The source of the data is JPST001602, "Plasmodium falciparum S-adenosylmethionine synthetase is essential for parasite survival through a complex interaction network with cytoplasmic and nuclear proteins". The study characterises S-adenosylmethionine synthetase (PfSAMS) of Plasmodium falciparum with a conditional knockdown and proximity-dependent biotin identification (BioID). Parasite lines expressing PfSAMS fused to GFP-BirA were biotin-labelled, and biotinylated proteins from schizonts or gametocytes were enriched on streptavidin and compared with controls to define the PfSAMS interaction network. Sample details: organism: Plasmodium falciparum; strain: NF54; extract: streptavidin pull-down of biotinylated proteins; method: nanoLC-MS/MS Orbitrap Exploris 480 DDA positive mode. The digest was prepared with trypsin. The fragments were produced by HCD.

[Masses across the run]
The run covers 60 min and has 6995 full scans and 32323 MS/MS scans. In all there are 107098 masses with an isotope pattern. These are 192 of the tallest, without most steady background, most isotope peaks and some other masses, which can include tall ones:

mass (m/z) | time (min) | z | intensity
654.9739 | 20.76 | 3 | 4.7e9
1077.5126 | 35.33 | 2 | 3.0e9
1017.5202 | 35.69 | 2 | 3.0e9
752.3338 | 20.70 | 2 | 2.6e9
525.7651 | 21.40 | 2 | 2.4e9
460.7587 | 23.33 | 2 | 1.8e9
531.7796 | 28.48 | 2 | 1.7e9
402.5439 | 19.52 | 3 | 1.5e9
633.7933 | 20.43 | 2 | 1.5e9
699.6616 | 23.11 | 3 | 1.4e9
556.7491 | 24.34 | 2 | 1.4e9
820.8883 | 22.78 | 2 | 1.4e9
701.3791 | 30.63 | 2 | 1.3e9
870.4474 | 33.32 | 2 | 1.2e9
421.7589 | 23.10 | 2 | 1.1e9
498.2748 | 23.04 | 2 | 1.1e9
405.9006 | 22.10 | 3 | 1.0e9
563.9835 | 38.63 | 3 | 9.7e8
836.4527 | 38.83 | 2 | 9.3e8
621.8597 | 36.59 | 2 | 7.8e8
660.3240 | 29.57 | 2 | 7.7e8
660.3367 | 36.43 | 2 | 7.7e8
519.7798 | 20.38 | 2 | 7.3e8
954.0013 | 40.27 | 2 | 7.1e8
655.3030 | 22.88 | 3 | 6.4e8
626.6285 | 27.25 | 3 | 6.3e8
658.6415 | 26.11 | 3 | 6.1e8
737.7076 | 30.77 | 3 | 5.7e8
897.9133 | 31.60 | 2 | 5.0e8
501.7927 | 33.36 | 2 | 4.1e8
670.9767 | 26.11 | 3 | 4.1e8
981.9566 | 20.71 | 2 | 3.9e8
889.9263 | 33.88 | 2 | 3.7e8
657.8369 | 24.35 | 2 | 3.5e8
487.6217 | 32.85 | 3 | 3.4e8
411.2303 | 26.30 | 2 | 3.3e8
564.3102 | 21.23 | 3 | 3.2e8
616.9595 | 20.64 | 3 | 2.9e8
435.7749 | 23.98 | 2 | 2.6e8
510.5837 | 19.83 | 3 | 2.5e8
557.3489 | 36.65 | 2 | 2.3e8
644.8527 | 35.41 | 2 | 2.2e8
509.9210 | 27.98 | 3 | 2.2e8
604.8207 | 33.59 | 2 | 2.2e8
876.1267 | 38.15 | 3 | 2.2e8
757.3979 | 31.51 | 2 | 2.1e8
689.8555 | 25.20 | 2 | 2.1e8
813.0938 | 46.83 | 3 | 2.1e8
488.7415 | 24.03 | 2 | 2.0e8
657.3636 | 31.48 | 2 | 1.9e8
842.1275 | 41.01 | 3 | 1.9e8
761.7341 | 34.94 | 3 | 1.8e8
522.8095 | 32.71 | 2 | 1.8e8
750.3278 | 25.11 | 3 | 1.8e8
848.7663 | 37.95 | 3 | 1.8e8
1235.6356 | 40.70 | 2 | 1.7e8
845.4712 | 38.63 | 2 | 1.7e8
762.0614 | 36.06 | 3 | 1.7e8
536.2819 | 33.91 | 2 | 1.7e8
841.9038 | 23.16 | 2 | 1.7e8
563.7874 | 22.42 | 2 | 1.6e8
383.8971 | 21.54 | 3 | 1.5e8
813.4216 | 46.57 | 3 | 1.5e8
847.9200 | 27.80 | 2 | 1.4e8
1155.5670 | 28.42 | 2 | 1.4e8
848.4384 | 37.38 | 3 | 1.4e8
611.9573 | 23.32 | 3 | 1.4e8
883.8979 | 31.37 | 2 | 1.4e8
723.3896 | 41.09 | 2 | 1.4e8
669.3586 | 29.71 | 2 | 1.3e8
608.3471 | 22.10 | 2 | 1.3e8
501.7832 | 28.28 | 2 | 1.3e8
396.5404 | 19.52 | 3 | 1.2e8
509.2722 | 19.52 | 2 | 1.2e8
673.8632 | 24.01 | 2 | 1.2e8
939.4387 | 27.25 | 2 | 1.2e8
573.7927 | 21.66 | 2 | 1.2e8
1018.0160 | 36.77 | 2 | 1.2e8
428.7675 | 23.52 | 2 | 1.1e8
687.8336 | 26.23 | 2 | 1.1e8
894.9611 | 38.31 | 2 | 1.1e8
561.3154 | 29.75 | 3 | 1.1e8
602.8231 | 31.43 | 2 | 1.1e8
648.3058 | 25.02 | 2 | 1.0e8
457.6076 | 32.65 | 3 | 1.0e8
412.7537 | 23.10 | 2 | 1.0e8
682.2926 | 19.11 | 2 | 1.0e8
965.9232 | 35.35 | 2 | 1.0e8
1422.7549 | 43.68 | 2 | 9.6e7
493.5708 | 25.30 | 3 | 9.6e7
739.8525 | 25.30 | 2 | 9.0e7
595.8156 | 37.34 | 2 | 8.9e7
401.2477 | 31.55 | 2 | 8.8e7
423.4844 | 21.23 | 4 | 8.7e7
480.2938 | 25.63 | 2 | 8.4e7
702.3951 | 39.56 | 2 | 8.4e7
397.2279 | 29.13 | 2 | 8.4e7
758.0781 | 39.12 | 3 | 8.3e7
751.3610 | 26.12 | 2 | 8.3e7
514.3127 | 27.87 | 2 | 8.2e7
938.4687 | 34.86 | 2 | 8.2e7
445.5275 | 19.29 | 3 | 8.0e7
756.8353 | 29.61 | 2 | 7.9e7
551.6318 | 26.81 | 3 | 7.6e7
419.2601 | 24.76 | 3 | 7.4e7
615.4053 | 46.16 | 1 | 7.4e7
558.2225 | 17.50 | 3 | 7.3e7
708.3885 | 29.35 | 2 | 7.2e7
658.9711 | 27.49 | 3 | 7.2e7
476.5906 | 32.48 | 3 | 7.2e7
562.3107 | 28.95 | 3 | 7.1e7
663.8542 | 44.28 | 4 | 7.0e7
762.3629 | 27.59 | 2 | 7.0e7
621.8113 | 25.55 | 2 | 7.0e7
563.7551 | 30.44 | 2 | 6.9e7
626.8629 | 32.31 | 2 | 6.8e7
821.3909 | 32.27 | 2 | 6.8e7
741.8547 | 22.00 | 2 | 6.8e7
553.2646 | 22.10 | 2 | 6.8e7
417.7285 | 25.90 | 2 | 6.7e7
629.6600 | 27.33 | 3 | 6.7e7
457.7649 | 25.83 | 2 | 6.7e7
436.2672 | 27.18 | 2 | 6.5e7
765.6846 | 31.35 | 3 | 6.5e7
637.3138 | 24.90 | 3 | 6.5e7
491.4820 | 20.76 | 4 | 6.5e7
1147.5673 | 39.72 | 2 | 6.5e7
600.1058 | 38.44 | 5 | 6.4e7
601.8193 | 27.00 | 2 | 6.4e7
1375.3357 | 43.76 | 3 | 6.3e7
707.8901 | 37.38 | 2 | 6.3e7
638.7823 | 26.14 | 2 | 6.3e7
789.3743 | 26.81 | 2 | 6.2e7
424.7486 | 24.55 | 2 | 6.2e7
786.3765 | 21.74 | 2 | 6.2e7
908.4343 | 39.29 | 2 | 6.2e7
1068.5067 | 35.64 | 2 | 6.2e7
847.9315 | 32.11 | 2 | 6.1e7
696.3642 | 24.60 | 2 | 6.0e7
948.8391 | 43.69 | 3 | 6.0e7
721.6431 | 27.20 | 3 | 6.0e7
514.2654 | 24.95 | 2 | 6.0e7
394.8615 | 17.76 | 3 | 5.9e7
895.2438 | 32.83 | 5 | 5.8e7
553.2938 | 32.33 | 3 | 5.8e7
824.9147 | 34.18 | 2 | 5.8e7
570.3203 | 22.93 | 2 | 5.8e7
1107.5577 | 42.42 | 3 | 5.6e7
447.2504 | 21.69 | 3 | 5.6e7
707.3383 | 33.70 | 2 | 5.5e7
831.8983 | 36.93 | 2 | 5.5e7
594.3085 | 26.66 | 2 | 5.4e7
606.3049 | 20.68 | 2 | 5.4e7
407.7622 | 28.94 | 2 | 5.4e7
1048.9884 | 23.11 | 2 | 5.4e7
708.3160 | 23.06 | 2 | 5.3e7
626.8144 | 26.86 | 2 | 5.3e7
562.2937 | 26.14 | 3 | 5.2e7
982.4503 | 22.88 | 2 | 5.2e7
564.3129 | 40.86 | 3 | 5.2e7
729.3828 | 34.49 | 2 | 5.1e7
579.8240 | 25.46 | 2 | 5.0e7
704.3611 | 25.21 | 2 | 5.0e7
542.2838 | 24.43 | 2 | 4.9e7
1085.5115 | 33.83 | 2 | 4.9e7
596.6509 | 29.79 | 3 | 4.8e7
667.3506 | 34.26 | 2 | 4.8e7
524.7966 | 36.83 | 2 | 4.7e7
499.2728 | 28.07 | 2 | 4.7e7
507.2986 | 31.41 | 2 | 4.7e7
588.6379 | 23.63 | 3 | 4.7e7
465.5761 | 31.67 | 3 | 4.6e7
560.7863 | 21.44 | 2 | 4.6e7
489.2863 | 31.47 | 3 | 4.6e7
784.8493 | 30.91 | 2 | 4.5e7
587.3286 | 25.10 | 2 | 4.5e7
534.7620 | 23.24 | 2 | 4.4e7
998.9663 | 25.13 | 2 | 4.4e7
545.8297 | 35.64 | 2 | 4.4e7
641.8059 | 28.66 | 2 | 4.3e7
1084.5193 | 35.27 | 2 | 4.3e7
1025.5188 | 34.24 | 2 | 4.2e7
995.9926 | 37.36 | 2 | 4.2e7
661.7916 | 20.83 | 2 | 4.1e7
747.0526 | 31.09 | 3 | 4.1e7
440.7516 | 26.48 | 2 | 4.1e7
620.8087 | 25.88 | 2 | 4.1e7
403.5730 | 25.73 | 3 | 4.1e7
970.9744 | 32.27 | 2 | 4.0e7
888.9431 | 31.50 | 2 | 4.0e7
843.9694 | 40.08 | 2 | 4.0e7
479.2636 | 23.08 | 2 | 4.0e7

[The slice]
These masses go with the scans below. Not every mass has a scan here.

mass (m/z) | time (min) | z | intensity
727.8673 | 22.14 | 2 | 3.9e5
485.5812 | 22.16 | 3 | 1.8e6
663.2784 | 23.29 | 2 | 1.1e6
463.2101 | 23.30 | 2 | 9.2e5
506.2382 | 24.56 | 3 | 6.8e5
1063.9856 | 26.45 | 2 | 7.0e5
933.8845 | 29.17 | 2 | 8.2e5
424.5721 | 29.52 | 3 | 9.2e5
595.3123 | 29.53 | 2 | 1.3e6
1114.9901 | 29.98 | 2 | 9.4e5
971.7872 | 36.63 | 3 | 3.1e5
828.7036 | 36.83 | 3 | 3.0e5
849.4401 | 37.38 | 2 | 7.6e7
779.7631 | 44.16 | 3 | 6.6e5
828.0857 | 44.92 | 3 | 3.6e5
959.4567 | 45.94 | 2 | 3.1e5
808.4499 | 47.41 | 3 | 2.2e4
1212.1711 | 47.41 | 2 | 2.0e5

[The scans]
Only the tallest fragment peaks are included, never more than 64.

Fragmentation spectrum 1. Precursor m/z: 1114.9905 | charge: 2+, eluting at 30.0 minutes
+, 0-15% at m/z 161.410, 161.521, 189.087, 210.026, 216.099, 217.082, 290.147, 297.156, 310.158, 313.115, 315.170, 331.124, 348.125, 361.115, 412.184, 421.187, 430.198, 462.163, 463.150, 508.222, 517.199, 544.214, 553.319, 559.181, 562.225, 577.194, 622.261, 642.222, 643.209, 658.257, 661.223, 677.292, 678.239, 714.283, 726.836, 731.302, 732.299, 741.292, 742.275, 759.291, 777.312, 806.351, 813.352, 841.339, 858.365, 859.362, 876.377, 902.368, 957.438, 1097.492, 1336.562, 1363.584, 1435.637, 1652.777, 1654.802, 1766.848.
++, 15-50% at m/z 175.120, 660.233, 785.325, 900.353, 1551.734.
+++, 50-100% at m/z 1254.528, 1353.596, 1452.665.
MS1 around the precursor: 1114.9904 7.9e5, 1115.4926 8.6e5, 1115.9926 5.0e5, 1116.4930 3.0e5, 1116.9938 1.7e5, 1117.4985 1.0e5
Annotated peaks: 175.120 is y1; 290.147 is y2; 421.187 is y3; 508.222 is y4; 622.261 is y5; 785.325 is y6; 900.353 is y7; 1254.528 is y8; 1353.596 is y9; 1452.665 is y10; 726.836 is y10(2+); 1551.734 is y11; 1652.777 is y12; 217.082 is b2; 348.125 is b3; 463.150 is b4; 577.194 is b5; 678.239 is b6; 777.312 is b7; 876.377 is b8; 1336.562 is y9-17; 1435.637 is y10-17; 559.181 is b5-18; 660.233 is b6-18; 858.365 is b8-18; 859.362 is b8-17; 957.438 is b9-18; 189.087 is a2; 216.099 is internal NT; 313.115 is internal DNT-18; 331.124 is internal DNT; 361.115 is internal MDN; 462.163 is internal MDNT; 553.319 is internal VVK[+226.0776]
Sequences that fit:
#1 TDMDNTVVVK[+226.0776]DYNSMDR (confidence 0.90)

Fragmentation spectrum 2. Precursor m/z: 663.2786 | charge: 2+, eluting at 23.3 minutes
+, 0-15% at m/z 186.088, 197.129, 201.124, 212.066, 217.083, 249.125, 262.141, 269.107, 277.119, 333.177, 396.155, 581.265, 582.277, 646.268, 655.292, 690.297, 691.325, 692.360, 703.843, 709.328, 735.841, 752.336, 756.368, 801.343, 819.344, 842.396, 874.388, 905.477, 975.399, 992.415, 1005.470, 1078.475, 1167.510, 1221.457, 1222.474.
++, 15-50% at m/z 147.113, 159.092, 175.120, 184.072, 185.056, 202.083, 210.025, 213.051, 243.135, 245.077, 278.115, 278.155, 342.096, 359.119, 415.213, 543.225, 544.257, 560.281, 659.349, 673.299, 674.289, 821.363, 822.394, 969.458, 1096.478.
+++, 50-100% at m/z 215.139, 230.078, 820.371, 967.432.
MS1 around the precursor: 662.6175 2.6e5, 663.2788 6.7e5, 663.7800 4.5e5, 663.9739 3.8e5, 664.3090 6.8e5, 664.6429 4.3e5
Annotated peaks: 147.113 is y1; 278.155 is y2; 415.213 is y3; 544.257 is y4; 673.299 is y5; 820.371 is y6; 967.432 is y7; 1096.478 is y8; 230.078 is b2; 359.119 is b3; 655.292 is y5-18; 1078.475 is y8-18; 212.066 is b2-18; 213.051 is b2-17; 342.096 is b3-17; 202.083 is a2; 217.083 is internal DE-28; 245.077 is internal DE; 249.125 is internal EF-28; 269.107 is internal HM; 277.119 is internal EF; 396.155 is internal EEH; 543.225 is internal FEEH
Sequences that fit:
#1 NDEFFEEHMK (confidence 0.99)

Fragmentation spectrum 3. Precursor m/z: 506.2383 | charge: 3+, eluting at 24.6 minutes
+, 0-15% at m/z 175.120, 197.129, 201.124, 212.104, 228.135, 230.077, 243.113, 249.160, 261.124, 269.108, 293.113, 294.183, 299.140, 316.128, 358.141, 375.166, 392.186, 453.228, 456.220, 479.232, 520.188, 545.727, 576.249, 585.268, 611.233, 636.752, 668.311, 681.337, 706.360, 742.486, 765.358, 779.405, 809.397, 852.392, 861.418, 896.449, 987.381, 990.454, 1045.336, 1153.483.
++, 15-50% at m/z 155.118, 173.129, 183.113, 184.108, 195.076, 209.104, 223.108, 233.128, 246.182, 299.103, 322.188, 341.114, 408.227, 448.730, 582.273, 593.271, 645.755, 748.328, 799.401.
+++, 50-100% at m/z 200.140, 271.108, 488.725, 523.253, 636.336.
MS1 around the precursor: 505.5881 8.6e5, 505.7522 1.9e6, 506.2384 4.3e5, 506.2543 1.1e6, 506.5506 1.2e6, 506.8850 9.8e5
Annotated peaks: 456.220 is y4; 585.268 is y5; 748.328 is y6; 861.418 is y7; 990.454 is y8; 201.124 is b2; 183.113 is b2-18; 173.129 is a2
Sequences that fit:
#1 ISYYEIYEGHDK (confidence 0.90)

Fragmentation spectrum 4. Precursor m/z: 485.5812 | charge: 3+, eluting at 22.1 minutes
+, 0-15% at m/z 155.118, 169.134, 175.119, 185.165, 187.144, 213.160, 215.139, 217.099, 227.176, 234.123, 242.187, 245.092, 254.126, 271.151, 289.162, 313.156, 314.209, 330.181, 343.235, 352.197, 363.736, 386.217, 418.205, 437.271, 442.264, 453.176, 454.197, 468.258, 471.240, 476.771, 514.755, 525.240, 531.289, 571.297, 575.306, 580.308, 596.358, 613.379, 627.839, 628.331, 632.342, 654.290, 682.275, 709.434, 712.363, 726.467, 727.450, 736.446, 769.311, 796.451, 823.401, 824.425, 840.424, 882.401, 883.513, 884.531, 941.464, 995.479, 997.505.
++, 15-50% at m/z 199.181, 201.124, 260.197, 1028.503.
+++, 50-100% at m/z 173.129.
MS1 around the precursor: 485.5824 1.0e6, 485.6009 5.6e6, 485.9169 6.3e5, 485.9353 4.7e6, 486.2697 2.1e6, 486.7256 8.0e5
Annotated peaks: 175.119 is y1; 289.162 is y2; 418.205 is y3; 531.289 is y4; 632.342 is y5; 215.139 is b2; 352.197 is b3; 580.308 is b5; 823.401 is b7; 271.151 is y2-18; 187.144 is a2
Sequences that fit:
#1 TIHIDQDTLENR (confidence 0.90)

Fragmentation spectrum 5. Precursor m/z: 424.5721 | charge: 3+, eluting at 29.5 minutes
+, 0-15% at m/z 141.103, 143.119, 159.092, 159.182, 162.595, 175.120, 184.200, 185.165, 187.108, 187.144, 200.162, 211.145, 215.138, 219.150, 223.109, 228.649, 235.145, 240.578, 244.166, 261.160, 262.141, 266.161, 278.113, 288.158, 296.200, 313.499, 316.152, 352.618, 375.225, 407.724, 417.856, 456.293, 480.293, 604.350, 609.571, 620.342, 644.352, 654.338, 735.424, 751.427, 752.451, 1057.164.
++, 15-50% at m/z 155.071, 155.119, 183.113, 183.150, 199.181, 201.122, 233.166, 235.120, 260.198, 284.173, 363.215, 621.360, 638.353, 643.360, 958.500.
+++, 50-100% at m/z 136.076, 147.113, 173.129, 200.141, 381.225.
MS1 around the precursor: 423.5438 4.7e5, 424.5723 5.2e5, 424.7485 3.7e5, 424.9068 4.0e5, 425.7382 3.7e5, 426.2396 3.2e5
Annotated peaks: 147.113 is y1; 284.173 is y2; 381.225 is y3; 480.293 is y4; 643.360 is y5; 958.500 is y8; 201.122 is b2; 266.161 is y2-18; 363.215 is y3-18; 183.113 is b2-18; 296.200 is b3-18; 173.129 is a2; 235.120 is internal PH; 288.158 is internal SIS; 316.152 is internal ISD; 136.076 is Imm-Y
Sequences that fit:
#1 LSISDIYVPHK (confidence 0.99)

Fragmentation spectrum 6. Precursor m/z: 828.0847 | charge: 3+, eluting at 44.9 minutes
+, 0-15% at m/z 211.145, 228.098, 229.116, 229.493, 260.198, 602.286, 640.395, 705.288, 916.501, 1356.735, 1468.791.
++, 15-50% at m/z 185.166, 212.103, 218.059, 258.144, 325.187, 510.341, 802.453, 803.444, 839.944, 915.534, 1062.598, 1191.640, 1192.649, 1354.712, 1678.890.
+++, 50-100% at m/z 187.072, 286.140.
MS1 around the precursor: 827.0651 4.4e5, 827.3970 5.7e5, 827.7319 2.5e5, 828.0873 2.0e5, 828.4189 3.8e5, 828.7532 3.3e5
Annotated peaks: 260.198 is y2; 510.341 is y4; 802.453 is y6; 915.534 is y7; 1062.598 is y8; 1191.640 is y9; 1354.712 is y10; 1678.890 is y13; 839.944 is y13(2+); 187.072 is b2; 286.140 is b3; 258.144 is a3; 212.103 is internal PN; 218.059 is internal GC[+57.0215]; 325.187 is internal PNL; 1192.649 is y9 iso1
Sequences that fit:
#1 GEVLGC[+57.0215]TSPNLYEFLYEHIIK (confidence 0.99)

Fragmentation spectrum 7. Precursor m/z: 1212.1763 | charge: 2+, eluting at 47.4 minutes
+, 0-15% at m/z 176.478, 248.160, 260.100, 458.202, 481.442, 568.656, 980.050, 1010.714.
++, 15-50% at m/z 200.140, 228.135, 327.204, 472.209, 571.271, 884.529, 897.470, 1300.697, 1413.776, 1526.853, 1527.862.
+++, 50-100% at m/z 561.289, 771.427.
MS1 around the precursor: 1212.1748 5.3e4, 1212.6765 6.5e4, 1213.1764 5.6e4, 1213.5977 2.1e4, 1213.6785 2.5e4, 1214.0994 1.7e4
Annotated peaks: 248.160 is y2; 561.289 is y5; 771.427 is y7; 1300.697 is y12; 1413.776 is y13; 1526.853 is y14; 228.135 is b2; 327.204 is b3; 897.470 is b8; 200.140 is a2; 1527.862 is y14 iso1
Sequences that fit:
#1 NLVIDENVILSTLDIPLPSETK (confidence 0.90)

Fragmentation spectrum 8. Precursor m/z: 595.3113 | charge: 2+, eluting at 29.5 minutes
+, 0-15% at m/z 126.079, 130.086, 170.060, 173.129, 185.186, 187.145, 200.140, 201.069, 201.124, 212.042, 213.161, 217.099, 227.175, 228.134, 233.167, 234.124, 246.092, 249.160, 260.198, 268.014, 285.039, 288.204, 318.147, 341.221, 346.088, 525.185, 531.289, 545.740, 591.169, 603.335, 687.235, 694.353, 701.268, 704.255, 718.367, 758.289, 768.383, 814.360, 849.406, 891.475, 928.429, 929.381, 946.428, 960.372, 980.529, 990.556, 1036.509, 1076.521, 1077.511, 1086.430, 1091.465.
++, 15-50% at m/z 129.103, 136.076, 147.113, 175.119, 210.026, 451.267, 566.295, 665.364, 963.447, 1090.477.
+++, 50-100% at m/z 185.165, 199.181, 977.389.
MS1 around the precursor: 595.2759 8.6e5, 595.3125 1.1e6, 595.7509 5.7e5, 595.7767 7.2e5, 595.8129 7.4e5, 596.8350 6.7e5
Annotated peaks: 147.113 is y1; 260.198 is y2; 603.335 is y5; 718.367 is y6; 849.406 is y7; 963.447 is y8; 1076.521 is y9; 227.175 is b2; 341.221 is b3; 129.103 is y1-18; 130.086 is y1-17; 946.428 is y8-17; 199.181 is a2; 346.088 is internal DDD
Sequences that fit:
#1 IINMDDDIIK (confidence 0.99)

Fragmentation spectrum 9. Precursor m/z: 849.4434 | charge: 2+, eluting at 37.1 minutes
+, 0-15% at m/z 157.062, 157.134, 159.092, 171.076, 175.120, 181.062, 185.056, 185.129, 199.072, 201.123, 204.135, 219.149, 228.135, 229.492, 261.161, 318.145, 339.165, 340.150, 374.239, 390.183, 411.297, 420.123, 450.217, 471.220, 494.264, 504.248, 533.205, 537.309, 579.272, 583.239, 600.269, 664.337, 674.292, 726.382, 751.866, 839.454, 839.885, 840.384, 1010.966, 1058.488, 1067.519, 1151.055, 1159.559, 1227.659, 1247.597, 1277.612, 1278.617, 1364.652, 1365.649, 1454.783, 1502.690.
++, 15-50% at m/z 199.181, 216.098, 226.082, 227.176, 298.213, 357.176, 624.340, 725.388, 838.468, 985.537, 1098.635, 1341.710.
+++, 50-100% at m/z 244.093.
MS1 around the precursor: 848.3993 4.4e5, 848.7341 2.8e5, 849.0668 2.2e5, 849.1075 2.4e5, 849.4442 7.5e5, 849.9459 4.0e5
Annotated peaks: 374.239 is y3; 537.309 is y4; 624.340 is y5; 725.388 is y6; 838.468 is y7; 985.537 is y8; 1098.635 is y9; 1227.659 is y10; 1341.710 is y11; 1454.783 is y12; 244.093 is b2; 357.176 is b3; 471.220 is b4; 600.269 is b5; 226.082 is b2-18; 339.165 is b3-18; 340.150 is b3-17; 583.239 is b5-17; 216.098 is a2; 228.135 is internal IN; 261.161 is internal LF; 504.248 is internal NELF
Sequences that fit:
#1 NEINELFLTSYNIK (confidence 0.99)
Looks chimeric with: LIALLANGEFHSGEQLGETLGMSR (3+), giving 175.120 is y1; 227.176 is b2; 298.213 is b3; 411.297 is b4; 450.217 is y4; 1277.612 is y12; 1364.652 is y13

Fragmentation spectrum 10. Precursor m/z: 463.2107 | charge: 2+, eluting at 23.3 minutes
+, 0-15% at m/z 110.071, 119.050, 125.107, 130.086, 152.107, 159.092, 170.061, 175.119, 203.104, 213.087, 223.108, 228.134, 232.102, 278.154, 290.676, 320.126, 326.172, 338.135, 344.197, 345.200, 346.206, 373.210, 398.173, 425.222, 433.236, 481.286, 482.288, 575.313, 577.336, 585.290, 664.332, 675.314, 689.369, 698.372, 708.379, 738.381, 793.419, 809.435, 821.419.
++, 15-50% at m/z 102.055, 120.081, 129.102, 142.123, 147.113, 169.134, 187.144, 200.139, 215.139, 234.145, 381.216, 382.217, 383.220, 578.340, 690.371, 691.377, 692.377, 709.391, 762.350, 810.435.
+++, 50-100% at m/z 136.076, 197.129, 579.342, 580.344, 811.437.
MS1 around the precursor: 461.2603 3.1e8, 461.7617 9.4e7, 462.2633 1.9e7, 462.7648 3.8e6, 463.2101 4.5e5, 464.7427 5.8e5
Annotated peaks: 147.113 is y1; 278.154 is y2; 425.222 is y3; 675.314 is y5; 762.350 is y6; 338.135 is b3; 129.102 is y1-18; 130.086 is y1-17; 320.126 is b3-18; 223.108 is a2; 398.173 is internal SYF; 120.081 is Imm-F; 136.076 is Imm-Y
Sequences that fit:
#1 YSSYFMK (confidence 0.99)

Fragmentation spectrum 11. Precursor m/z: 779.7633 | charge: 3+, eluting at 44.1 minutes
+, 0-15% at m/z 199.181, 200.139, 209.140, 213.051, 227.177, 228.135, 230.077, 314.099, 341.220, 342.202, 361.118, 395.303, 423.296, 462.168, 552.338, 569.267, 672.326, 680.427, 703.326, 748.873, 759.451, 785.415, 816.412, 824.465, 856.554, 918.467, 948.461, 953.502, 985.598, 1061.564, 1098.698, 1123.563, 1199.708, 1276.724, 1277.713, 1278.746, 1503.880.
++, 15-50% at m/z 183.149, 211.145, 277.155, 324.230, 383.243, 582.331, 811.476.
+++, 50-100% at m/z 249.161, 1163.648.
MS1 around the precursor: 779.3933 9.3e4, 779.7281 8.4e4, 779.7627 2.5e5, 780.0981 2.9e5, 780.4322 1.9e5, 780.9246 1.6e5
Annotated peaks: 383.243 is y3; 824.465 is y7; 953.502 is y8; 1163.648 is y10; 582.331 is y10(2+); 1276.724 is y11; 1503.880 is y13; 277.155 is b2; 948.461 is b8; 1061.564 is b9; 703.326 is b6-18; 816.412 is b7-18; 249.161 is a2; 183.149 is internal LP-28; 199.181 is internal LI-28; 200.139 is internal IN-28; 211.145 is internal LP; 227.177 is internal LI; 228.135 is internal IN; 230.077 is internal ND; 324.230 is internal LLP; 341.220 is internal INL; 342.202 is internal LID
Sequences that fit:
#1 YLIDESINLLPLENDLVHVK (confidence 0.90)

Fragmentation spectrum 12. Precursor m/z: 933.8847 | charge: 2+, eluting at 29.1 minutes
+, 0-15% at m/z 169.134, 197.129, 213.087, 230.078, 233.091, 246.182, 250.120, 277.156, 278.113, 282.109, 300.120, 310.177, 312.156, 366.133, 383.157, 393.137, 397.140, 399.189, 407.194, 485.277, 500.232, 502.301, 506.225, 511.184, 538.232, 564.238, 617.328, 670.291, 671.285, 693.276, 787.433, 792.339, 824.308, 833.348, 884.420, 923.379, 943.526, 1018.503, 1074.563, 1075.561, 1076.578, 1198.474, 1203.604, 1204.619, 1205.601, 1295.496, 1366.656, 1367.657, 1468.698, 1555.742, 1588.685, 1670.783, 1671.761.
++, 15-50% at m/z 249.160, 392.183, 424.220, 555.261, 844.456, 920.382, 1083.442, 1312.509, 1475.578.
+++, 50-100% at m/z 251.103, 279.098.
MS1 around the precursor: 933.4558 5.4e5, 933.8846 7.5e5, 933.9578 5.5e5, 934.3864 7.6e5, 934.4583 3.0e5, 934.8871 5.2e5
Annotated peaks: 310.177 is y2; 424.220 is y3; 555.261 is y4; 670.291 is y5; 833.348 is y6; 920.382 is y7; 1083.442 is y8; 1198.474 is y9; 1475.578 is y11; 1588.685 is y12; 279.098 is b2; 392.183 is b3; 1312.509 is b10; 407.194 is y3-17; 538.232 is y4-17; 251.103 is a2; 230.078 is internal ND; 249.160 is internal YL-28; 250.120 is internal YN-28; 277.156 is internal YL; 278.113 is internal YN; 366.133 is internal DYS; 506.225 is internal LYND
Sequences that fit:
#1 DYLYNDYSYDMNYK (confidence 0.99)
Looks chimeric with: VPDSTYEMVGGLDQQVK (2+), giving 197.129 is b2; 246.182 is y2; 312.156 is b3; 399.189 is b4; 502.301 is y4; 617.328 is y5; 787.433 is y7; 792.339 is b7; 844.456 is y8; 923.379 is b8; 943.526 is y9; 1074.563 is y10; 1203.604 is y11

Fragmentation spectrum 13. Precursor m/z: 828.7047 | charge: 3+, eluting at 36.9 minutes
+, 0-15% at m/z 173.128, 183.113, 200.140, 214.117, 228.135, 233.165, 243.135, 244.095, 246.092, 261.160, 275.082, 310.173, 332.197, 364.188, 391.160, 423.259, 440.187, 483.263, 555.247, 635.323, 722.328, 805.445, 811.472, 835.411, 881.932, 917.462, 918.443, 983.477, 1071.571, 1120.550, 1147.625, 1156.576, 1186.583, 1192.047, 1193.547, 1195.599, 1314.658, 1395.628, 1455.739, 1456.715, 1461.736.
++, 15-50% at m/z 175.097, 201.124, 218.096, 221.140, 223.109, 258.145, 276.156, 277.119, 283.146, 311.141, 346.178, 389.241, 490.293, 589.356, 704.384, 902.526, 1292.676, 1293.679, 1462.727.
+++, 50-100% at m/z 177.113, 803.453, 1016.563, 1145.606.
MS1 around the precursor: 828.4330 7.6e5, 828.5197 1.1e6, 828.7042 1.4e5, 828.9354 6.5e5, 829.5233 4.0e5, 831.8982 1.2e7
Annotated peaks: 310.173 is y2; 423.259 is y3; 1071.571 is y8; 1186.583 is y9; 1314.658 is y10; 1461.736 is y11; 881.932 is y14(2+); 917.462 is y15(2+); 246.092 is b2; 218.096 is a2; 1462.727 is y11 iso1
Sequences that fit:
#1 NMNC[+57.0215]MASDVFQDYVKEELYK (confidence 0.90)

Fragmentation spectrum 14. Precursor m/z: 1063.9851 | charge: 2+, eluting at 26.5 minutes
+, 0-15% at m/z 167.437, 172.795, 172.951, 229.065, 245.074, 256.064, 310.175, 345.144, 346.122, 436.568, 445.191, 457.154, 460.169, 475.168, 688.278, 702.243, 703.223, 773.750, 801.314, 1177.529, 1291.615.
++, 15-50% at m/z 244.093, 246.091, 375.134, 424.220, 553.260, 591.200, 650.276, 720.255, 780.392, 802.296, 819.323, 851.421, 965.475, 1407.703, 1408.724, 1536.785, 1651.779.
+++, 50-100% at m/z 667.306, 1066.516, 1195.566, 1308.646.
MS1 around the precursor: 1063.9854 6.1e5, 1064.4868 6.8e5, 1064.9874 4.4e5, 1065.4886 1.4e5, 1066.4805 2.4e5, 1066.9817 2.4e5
Annotated peaks: 310.175 is y2; 424.220 is y3; 553.260 is y4; 667.306 is y5; 780.392 is y6; 851.421 is y7; 965.475 is y8; 1066.516 is y9; 1195.566 is y10; 1308.646 is y11; 1407.703 is y12; 1651.779 is y14; 246.091 is b2; 375.134 is b3; 591.200 is b5; 720.255 is b6; 819.323 is b7; 650.276 is y5-17; 1177.529 is y10-18; 1291.615 is y11-17; 229.065 is b2-17; 702.243 is b6-18; 703.223 is b6-17; 801.314 is b7-18; 802.296 is b7-17; 244.093 is internal NE; 345.144 is internal NET; 346.122 is internal ETD; 445.191 is internal TDEV; 460.169 is internal NETD; 475.168 is internal ETDE
Sequences that fit:
#1 MNETDEVIETNAINENYK (confidence 0.99)

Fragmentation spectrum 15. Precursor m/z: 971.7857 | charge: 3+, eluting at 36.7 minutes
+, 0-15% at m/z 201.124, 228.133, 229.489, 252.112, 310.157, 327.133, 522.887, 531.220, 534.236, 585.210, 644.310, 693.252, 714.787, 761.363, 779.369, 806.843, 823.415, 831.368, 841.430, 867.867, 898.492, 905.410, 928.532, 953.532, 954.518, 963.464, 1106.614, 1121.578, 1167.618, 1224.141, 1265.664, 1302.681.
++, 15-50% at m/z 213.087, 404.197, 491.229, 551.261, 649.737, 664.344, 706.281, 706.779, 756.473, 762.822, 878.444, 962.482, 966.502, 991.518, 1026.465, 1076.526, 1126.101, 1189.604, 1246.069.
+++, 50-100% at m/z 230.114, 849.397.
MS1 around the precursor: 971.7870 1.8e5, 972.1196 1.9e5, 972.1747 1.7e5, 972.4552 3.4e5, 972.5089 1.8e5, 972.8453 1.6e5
Annotated peaks: 404.197 is y3; 491.229 is y4; 849.397 is y7; 962.482 is y8; 1076.526 is y9; 1189.604 is y10; 1302.681 is y11; 841.430 is y14(2+); 201.124 is b2; 327.133 is internal PDN
Sequences that fit:
#1 LSPDNC[+57.0215]ESDVDHELIINIPFNSPC[+57.0215]K (confidence 0.90)

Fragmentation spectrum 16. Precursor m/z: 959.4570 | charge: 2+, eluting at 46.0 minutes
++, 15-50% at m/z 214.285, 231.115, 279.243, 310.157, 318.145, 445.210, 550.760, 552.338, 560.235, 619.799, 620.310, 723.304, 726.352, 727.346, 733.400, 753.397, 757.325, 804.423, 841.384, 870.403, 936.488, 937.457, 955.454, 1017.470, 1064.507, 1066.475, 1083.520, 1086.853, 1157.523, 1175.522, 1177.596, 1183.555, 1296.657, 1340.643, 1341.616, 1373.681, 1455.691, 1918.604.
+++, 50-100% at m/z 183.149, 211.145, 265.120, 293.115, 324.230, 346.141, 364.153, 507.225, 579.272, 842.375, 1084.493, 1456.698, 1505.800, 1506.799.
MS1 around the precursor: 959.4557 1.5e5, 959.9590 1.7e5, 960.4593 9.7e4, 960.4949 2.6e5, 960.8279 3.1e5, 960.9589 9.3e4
Annotated peaks: 507.225 is y4; 620.310 is y5; 733.400 is y6; 804.423 is y7; 1064.507 is y9; 1177.596 is y10; 1340.643 is y11; 1455.691 is y12; 293.115 is b2; 364.153 is b3; 346.141 is b3-18; 445.210 is b4-18; 560.235 is b5-18; 723.304 is b6-18; 265.120 is a2; 1456.698 is y12 iso1
Sequences that fit:
#1 EYAVDYLEMALINMDK (confidence 0.99)

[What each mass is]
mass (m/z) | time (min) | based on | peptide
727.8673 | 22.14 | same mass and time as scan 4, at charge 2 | TIHIDQDTLENR
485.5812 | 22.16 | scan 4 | TIHIDQDTLENR
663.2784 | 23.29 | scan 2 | NDEFFEEHMK
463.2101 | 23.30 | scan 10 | YSSYFMK
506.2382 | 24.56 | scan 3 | ISYYEIYEGHDK
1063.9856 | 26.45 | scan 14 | MNETDEVIETNAINENYK
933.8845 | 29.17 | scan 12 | DYLYNDYSYDMNYK
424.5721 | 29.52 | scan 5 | LSISDIYVPHK
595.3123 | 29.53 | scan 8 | IINMDDDIIK
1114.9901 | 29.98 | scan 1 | TDMDNTVVVK[+226.0776]DYNSMDR
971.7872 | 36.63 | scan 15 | LSPDNC[+57.0215]ESDVDHELIINIPFNSPC[+57.0215]K
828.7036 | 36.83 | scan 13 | NMNC[+57.0215]MASDVFQDYVKEELYK
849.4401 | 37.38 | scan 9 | NEINELFLTSYNIK
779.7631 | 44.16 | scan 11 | YLIDESINLLPLENDLVHVK
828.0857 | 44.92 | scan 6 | GEVLGC[+57.0215]TSPNLYEFLYEHIIK
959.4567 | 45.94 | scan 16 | EYAVDYLEMALINMDK
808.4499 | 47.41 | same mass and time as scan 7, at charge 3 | NLVIDENVILSTLDIPLPSETK
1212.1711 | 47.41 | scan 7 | NLVIDENVILSTLDIPLPSETK